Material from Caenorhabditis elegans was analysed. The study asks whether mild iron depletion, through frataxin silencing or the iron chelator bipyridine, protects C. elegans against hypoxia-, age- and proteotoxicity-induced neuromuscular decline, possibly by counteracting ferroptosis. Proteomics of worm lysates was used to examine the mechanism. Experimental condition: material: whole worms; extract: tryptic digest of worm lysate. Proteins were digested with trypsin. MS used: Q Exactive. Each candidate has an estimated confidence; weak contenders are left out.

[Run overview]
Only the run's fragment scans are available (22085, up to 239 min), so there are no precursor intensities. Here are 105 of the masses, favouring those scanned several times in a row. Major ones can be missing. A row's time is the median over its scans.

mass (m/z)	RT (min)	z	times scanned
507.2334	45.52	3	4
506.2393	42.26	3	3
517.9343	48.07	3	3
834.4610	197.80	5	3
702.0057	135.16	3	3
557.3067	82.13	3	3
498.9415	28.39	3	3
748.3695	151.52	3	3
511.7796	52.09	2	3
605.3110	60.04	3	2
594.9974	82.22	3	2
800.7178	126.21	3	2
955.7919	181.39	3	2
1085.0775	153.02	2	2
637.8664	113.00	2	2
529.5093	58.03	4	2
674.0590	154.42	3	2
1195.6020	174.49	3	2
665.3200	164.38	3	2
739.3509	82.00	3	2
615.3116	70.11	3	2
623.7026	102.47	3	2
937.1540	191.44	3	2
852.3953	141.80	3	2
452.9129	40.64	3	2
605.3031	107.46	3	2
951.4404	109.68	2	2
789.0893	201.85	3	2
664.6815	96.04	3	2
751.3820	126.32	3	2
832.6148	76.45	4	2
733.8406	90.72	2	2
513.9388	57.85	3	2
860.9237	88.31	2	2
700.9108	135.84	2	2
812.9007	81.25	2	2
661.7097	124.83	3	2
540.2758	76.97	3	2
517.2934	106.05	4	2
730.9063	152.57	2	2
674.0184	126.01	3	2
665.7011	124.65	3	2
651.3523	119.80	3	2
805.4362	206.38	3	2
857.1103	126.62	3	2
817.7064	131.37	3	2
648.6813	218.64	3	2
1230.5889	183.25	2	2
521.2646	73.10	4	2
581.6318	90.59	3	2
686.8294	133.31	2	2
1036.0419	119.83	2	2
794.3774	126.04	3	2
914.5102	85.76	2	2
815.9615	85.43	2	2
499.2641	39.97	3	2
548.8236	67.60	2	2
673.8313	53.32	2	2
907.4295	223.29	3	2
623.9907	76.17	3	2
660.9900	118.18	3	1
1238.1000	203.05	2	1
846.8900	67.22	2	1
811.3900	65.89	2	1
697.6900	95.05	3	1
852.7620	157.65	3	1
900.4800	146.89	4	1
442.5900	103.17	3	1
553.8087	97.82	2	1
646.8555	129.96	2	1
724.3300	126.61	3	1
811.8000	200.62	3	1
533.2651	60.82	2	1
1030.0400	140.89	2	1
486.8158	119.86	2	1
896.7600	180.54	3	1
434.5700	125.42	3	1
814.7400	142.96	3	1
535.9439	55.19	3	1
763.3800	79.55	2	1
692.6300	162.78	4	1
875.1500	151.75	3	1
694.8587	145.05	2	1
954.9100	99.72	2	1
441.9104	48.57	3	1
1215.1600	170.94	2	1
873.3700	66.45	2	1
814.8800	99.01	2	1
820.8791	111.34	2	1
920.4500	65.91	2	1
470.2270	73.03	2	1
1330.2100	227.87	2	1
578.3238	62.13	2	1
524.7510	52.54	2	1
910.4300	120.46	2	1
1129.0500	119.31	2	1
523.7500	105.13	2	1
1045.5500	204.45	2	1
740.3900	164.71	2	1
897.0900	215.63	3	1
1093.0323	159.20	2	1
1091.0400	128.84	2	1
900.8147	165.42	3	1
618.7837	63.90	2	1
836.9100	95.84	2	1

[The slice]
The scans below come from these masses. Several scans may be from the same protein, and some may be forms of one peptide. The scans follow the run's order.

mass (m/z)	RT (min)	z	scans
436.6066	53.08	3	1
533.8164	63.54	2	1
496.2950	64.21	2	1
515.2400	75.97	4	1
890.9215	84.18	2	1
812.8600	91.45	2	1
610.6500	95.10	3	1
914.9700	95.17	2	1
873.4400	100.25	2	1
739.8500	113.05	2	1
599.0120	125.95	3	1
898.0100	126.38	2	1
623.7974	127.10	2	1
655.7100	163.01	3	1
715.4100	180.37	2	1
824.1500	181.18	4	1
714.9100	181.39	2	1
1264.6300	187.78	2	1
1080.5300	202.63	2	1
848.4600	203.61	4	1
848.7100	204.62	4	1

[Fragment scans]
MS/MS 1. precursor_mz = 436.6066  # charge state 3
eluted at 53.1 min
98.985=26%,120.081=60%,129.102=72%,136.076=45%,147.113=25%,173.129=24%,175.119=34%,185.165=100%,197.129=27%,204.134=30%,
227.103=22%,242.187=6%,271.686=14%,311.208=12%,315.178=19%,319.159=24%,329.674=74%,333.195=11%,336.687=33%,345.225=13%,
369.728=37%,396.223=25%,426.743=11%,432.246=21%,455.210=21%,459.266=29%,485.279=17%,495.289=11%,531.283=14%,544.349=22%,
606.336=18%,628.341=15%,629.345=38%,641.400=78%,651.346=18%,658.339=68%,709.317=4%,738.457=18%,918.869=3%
Peaks accounted for: y1-H2O 129.102, y1 147.113, b2 242.187, y7^2 369.728, y5 544.349, y6 641.400, y7 738.457
Candidate: LKQSLPPGIQVK
Probability correct: 0.90

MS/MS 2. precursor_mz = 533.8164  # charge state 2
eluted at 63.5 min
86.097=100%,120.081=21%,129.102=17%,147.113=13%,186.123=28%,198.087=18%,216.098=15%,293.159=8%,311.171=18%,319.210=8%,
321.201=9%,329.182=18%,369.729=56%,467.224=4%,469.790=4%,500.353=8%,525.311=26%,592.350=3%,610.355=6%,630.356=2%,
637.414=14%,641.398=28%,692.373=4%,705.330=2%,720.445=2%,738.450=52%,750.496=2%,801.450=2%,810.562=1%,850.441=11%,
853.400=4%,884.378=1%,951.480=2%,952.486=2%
Compared with scan 1, this peptide measures about 241.18 Da lighter. Recurring here: that scan's y1, y6, y7 and y7^2.
Peaks accounted for: immonium L/I 86.097, y1-H2O 129.102, y1 147.113, b2-H2O 198.087, b2 216.098, b3-H2O 311.171, y6^2 321.201, b3 329.182, y7^2 369.729, y9^2 469.790, y6 641.398, y7 738.450
Candidate: QSLPPGIQVK
Probability correct: 0.99

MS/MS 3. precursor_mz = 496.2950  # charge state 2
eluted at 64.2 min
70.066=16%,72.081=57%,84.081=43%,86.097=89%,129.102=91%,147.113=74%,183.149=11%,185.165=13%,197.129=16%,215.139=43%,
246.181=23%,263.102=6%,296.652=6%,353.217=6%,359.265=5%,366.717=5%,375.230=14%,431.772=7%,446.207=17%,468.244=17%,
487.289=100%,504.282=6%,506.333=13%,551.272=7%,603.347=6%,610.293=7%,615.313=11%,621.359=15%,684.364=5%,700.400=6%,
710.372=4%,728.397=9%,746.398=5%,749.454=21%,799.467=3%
Peaks accounted for: immonium V 72.081, immonium K-NH3 84.081, immonium L/I 86.097, y1-H2O 129.102, y1 147.113, a2 215.139, y2 246.181, int. DF 263.102, b3-H2O 353.217, y3 359.265, y6-NH3^2 366.717, y6^2 375.230, y7^2 431.772, b4-H2O 468.244, prec-H2O^2 487.289, int. IKDF 504.282, y4 506.333, y5-H2O 603.347, b5-H2O 615.313, y5 621.359, b6-H2O 728.397, y6 749.454
Candidate: EIKDFLVK
Probability correct: 0.99

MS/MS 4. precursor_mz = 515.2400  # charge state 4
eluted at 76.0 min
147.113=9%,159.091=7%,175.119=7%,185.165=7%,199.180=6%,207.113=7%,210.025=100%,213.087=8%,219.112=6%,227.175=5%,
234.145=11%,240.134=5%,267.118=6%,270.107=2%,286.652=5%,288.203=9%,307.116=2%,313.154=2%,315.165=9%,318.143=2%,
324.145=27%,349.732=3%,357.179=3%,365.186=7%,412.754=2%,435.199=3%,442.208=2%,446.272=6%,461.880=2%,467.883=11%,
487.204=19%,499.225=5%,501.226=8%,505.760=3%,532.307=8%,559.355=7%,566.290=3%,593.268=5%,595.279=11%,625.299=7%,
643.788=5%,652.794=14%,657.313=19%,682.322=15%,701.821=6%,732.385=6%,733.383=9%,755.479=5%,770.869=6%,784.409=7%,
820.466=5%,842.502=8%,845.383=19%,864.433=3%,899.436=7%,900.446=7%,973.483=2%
Peaks accounted for: y1 147.113, immonium W 159.091, y2 234.145, int. GPD 270.107, y5^2 313.154, int. YGP 318.143, b2 324.145, y3 365.186, b7^2 435.199, y12^3 467.883, b3 487.204, y10^2 595.279, y5 625.299, y11-H2O^2 643.788, y11^2 652.794, b5 657.313, y6 682.322, y7 845.383, y8 973.483
Candidate: WHYLGPDSEKYGPYMSK
Probability correct: 0.99

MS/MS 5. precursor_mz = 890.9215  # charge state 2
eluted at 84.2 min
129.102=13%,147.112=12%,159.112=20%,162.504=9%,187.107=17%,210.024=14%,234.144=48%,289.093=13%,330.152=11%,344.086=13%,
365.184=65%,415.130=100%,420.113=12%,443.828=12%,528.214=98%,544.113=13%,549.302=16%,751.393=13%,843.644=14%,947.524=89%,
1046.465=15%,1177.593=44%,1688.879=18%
Peaks accounted for: y1-H2O 129.102, y1 147.112, a2 159.112, b2 187.107, y2 234.144, y6 751.393, y8 947.524, y10 1177.593
Candidate: SVEC[+57.0215]QTEPVEFQISK
Probability correct: 0.90

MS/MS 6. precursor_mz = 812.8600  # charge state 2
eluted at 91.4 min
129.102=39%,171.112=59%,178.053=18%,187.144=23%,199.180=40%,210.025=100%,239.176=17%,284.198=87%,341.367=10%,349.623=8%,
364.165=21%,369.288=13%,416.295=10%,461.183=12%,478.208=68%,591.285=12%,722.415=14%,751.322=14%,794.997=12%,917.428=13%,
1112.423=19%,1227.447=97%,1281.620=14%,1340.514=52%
Peaks accounted for: no ion series assigned
Candidate: unassigned

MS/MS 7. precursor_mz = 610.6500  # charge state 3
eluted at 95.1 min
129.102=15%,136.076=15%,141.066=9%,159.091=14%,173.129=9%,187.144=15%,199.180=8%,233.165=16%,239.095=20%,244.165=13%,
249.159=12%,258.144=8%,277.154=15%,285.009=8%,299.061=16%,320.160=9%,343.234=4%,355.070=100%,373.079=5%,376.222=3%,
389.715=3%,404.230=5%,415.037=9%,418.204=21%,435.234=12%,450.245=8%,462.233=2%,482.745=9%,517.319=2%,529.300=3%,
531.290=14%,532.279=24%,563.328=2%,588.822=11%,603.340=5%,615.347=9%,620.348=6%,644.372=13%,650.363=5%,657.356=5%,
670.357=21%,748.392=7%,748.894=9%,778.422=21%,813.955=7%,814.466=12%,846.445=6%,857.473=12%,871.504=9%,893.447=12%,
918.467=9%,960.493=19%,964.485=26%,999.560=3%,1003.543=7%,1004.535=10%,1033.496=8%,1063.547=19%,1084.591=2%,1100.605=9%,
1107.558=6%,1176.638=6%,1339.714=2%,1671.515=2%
Peaks accounted for: immonium Y 136.076, int. GVY 320.160, int. VYL 376.222, y7^2 389.715, y3-NH3 418.204, y3 435.234, y9^2 482.745, y10^2 532.279, y4 563.328, y11^2 588.822, y5 620.348, y12^2 670.357, y14^2 748.392, y14^2 iso1 748.894, y7 778.422, y8 893.447, b9-H2O 918.467, y9 964.485, b10-H2O 1033.496, y10 1063.547, y11 1176.638, y12 1339.714
Candidate: GEFGVYLVADGTGKPYR with an M+1 precursor
Probability correct: 0.99

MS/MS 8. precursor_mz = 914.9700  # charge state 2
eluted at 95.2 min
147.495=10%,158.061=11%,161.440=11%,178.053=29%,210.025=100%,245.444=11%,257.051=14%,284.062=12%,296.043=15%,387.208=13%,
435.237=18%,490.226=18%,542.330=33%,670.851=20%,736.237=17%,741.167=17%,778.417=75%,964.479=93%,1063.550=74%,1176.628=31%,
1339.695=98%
Peaks accounted for: y3 435.237, b5 490.226, y7 778.417, y9 964.479, y10 1063.550, y11 1176.628, y12 1339.695
Candidate: GEFGVYLVADGTGKPYR
Probability correct: 0.90

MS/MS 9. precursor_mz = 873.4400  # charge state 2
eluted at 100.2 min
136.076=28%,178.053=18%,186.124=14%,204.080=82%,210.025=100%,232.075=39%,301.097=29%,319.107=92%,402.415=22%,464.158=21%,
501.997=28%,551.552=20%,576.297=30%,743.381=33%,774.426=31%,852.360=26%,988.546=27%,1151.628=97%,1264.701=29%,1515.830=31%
Peaks accounted for: immonium Y 136.076, a2 204.080, b2 232.075, b3-H2O 301.097, b3 319.107, b4-H2O 464.158, y5 576.297, y7 774.426, y10 1151.628, y11 1264.701
Candidate: C[+57.0215]ASYLYTLVVADKDK
Probability correct: 0.90

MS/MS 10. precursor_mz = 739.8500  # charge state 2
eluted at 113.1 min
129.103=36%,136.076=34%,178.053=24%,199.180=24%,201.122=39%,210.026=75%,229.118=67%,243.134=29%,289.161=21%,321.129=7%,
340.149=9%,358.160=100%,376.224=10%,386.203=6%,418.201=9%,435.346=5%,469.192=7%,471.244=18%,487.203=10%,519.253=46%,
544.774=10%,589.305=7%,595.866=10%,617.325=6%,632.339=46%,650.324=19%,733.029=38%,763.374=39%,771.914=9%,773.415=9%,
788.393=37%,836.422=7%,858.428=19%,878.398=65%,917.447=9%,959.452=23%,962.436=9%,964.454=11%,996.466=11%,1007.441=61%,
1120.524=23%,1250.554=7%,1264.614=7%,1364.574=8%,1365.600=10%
Peaks accounted for: a2 201.122, b2 229.118, int. EL 243.134, y2 289.161, b3-H2O 340.149, b3 358.160, y3 418.201, b4 471.244, int. DELE 487.203, y4 519.253, y5 632.339, y6 763.374, y7 878.398, b8 959.452, y8 1007.441, y9 1120.524, y11 1364.574
Candidate: IDELEDMLTENR with an M+1 precursor
Probability correct: 0.99

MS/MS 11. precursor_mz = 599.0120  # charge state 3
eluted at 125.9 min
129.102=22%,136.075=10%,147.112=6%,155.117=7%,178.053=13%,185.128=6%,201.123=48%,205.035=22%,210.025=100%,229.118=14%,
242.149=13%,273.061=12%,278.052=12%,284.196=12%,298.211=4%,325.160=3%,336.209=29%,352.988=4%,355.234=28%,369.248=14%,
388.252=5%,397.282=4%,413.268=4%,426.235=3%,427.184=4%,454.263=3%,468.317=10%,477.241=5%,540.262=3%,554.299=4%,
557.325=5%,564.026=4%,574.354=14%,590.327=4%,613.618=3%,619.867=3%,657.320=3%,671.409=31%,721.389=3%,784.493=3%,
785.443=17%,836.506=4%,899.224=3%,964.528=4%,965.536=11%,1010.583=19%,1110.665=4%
Peaks accounted for: y1-H2O 129.102, y1 147.112, a2 201.123, b2 229.118, int. VAA 242.149, y7^2 336.209, y4 388.252, int. PSVAA 426.235, b4-H2O 427.184, int. KVPE 454.263, b5-H2O 540.262, b10-NH3^2 554.299, y6-NH3 557.325, y6 574.354, y7 671.409, y8 784.493, b7 785.443, y10 1010.583
Candidate: DLDTIKVPELPSVAAVK
Probability correct: 0.90

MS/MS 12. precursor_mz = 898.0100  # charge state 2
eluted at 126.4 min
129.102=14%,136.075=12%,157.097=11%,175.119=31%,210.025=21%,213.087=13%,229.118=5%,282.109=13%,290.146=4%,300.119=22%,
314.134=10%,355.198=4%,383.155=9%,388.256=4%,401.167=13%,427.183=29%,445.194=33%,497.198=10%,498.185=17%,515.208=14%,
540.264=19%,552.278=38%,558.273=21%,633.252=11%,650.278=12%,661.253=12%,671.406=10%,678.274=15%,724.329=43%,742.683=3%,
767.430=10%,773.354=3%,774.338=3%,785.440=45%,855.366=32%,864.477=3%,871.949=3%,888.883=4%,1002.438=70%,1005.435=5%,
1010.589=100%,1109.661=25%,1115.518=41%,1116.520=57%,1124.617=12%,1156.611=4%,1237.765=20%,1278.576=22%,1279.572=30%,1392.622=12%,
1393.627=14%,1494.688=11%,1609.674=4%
The same neutral mass as scan 11, in a different charge state and at about the same time. Recurring here: scan 11's b2, b7, y4, y7 and y10.
Peaks accounted for: y1-H2O 129.102, b2 229.118, int. PSVA 355.198, y4 388.256, b4-H2O 427.183, b4 445.194, b5-H2O 540.264, b5 558.273, y7 671.406, b7-H2O 767.430, b7 785.440, b8-H2O 864.477, y10 1010.589, y11 1109.661, b10 1124.617, y12 1237.765
Candidate: DLDTIKVPELPSVAAVK
Probability correct: 0.90

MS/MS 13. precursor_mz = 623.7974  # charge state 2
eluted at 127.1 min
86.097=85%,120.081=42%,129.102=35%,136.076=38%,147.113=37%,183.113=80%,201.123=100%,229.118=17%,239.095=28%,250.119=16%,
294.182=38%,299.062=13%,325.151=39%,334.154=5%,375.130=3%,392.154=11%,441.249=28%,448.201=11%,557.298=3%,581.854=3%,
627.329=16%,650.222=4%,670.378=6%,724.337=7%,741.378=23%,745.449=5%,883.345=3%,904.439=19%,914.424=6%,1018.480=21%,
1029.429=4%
Peaks accounted for: immonium F 120.081, y1-H2O 129.102, immonium Y 136.076, y1 147.113, a2 201.123, b2 229.118, y2 294.182, b3-H2O 325.151, int. WF 334.154, y3 441.249, int. NWF 448.201, y4 627.329, y5 741.378, y6 904.439, y7 1018.480
Candidate: EVNYNWFFK
Probability correct: 0.99

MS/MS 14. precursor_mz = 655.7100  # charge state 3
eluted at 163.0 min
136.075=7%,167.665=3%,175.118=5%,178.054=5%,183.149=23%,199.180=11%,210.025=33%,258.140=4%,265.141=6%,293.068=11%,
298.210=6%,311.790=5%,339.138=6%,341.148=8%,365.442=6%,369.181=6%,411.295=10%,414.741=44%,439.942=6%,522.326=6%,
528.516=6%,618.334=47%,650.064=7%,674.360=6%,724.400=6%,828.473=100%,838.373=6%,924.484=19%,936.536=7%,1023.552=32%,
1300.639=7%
Peaks accounted for: immonium Y 136.075, y1 175.118, y7^2 414.741, y5 618.334, y7 828.473, b8 924.484, b9 1023.552
Candidate: TAIEKYFAVIPISGWLR with an M+1 precursor
Probability correct: 0.90

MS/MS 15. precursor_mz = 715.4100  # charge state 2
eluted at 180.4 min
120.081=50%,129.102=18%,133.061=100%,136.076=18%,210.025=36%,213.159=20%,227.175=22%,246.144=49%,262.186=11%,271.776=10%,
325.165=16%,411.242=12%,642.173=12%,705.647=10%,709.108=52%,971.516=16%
Peaks accounted for: y1 133.061, b2 213.159, int. LL 227.175, y2 246.144, b9 971.516
Candidate: VLSELLGQMVIIN with an M+1 precursor
Probability correct: 0.90

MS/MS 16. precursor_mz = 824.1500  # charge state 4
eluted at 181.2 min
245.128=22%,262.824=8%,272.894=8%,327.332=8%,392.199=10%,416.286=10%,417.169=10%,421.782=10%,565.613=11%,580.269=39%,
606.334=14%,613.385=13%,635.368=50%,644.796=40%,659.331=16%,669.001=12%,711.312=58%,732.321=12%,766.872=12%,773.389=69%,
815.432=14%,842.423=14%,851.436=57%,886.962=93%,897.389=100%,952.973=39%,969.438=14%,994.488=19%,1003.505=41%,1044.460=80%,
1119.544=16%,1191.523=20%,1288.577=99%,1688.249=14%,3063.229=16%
Peaks accounted for: int. PF 245.128, y4 580.269, b5 606.334, y9^2 644.796, b12^2 659.331, b19^3 669.001, y5 711.312, b14^2 773.389, b16-H2O^2 842.423, b16^2 851.436, b17^2 886.962, y6 897.389, b19-NH3^2 994.488, y7 1044.460, y8 1191.523, y9 1288.577
Candidate: IQNHIMGITTHALDVGAMTPFFWMFEER with an M+1 precursor
Probability correct: 0.90

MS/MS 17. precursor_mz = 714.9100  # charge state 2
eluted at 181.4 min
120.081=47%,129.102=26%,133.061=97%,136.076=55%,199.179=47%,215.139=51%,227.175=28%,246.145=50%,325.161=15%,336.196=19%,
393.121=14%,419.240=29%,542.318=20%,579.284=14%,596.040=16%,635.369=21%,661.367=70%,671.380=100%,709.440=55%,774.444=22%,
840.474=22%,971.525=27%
Peaks accounted for: y1 133.061, y2 246.145, b5 542.318, b8 840.474, b9 971.525
Candidate: VLSELLGQMVIIN
Probability correct: 0.90

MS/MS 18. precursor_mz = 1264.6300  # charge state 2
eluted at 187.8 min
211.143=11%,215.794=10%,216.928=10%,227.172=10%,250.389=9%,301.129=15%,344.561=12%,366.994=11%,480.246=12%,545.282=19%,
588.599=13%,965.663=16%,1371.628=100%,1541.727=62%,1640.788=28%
Peaks accounted for: int. PI 211.143, b2 301.129, y4 545.282, y11 1371.628, y13 1541.727, y14 1640.788
Candidate: WNPIYTIVGLPDGSHFWPWSR
Probability correct: 0.90

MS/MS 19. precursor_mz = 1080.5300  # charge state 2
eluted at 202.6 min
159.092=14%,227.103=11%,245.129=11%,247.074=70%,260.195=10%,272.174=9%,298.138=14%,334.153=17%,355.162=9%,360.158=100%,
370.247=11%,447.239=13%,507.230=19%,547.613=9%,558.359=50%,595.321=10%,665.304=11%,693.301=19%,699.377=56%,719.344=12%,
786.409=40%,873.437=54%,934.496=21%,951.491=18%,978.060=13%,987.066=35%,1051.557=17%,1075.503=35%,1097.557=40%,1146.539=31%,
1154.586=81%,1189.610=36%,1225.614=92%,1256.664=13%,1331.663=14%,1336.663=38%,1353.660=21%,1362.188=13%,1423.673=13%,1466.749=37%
Peaks accounted for: immonium W 159.092, int. ML 245.129, b2 247.074, y2 260.195, int. FW 334.153, b3 360.158, int. LFW 447.239, b4 507.230, y5 558.359, a5 665.304, b5 693.301, y8 934.496, y9 1097.557, y10 1154.586, y11 1225.614, y12-NH3 1336.663, y12 1353.660, y13 1466.749
Candidate: DMLFWLQAGYFNDGLQLK with an M+1 precursor
Probability correct: 0.99

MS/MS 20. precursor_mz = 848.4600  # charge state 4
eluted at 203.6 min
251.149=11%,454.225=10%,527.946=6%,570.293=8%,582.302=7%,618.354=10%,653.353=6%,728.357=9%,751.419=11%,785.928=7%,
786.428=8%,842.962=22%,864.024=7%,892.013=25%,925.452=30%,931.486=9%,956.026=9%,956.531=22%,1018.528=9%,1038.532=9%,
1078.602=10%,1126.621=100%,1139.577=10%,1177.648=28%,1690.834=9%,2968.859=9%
Peaks accounted for: b2 251.149, b10-H2O^2 454.225, b12^2 570.293, b5 582.302, y5 618.354, b6 653.353, y20^3 751.419, y14^2 785.928, y14^2 iso1 786.428, y16^2 892.013, b10 925.452, y8 931.486, y17^2 956.026, b11 1038.532, y20^2 1126.621, b12 1139.577, b17-NH3 1690.834
Candidate: HLSMIAGGTGITPMLQVIAAILRDPTDTTQIR
Probability correct: 0.90

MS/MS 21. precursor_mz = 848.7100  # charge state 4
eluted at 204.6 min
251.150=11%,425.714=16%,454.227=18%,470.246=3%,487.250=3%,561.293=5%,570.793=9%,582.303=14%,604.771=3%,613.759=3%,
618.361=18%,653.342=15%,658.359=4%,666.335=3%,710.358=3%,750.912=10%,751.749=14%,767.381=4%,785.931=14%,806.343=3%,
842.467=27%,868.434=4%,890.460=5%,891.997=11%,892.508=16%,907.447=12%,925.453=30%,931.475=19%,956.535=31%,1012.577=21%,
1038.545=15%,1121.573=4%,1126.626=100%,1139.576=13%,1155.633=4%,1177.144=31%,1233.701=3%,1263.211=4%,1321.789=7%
Peaks accounted for: b2 251.150, b9-H2O^2 425.714, b10-H2O^2 454.227, b12-H2O^2 561.293, b5 582.303, y5 618.361, b6 653.342, y11^2 658.359, b7 710.358, b8 767.381, y14^2 785.931, y15^2 842.467, b9 868.434, y16^2 891.997, b10-H2O 907.447, b10 925.453, y8 931.475, y18^2 1012.577, b11 1038.545, b12-H2O 1121.573, y20^2 1126.626, b12 1139.576, y21^2 1177.144, y22^2 1233.701
Candidate: HLSMIAGGTGITPMLQVIAAILRDPTDTTQIR with an M+1 precursor
Probability correct: 0.99

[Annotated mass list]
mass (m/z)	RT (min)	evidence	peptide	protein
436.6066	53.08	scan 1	LKQSLPPGIQVK	rpl-38
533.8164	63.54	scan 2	QSLPPGIQVK	rpl-38
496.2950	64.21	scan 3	EIKDFLVK	rpl-38
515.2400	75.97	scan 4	WHYLGPDSEKYGPYMSK	sao-1 (or a close relative)
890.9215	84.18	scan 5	SVEC[+57.0215]QTEPVEFQISK	sao-1
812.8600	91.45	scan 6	unlabelled	-
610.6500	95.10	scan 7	GEFGVYLVADGTGKPYR with an M+1 precursor	gas-1
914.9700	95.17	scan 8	GEFGVYLVADGTGKPYR	gas-1
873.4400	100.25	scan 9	C[+57.0215]ASYLYTLVVADKDK	rpl-38
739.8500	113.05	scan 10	IDELEDMLTENR with an M+1 precursor	gas-1
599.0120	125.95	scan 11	DLDTIKVPELPSVAAVK	fat-2
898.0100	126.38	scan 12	DLDTIKVPELPSVAAVK	fat-2
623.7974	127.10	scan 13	EVNYNWFFK	fat-2
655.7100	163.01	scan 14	TAIEKYFAVIPISGWLR with an M+1 precursor	fat-2
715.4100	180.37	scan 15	VLSELLGQMVIIN with an M+1 precursor	sao-1 (or a close relative)
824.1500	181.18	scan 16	IQNHIMGITTHALDVGAMTPFFWMFEER with an M+1 precursor	gas-1
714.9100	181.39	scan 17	VLSELLGQMVIIN	sao-1 (or a close relative)
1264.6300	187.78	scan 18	WNPIYTIVGLPDGSHFWPWSR	fat-2
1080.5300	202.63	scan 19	DMLFWLQAGYFNDGLQLK with an M+1 precursor	sao-1 (or a close relative)
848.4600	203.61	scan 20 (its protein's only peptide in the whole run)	HLSMIAGGTGITPMLQVIAAILRDPTDTTQIR	hpo-19 (rests on one peptide)
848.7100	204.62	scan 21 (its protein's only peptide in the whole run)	HLSMIAGGTGITPMLQVIAAILRDPTDTTQIR with an M+1 precursor	hpo-19 (rests on one peptide)

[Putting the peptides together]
- Scans 1, 2, 3 and 9: 4 peptides of Large ribosomal subunit protein eL38 (rpl-38, O17570). These scans cover residues 7-14, 38-52 and 56-67 of its 70 residues.
- Scans 4, 5, 15, 17 and 19: 4 peptides of Isoform d of Suppressor of aph-1 (sao-1, C6KRN1-4). These scans cover residues 15-49, 196-210 and 216-228 of its 228 residues. 3 of the peptides could also come from a close relative.
- Scans 7, 8, 10 and 16: 3 peptides of Probable NADH dehydrogenase [ubiquinone] iron-sulfur protein 2, mitochondrial (gas-1, Q93873). These scans cover residues 199-226, 274-285 and 424-440 of its 482 residues.
- Scans 11, 12, 13, 14 and 18: 4 peptides of Delta(12) fatty acid desaturase fat-2 (fat-2, G5EGA5). These scans cover residues 13-29, 157-194 and 334-342 of its 376 residues.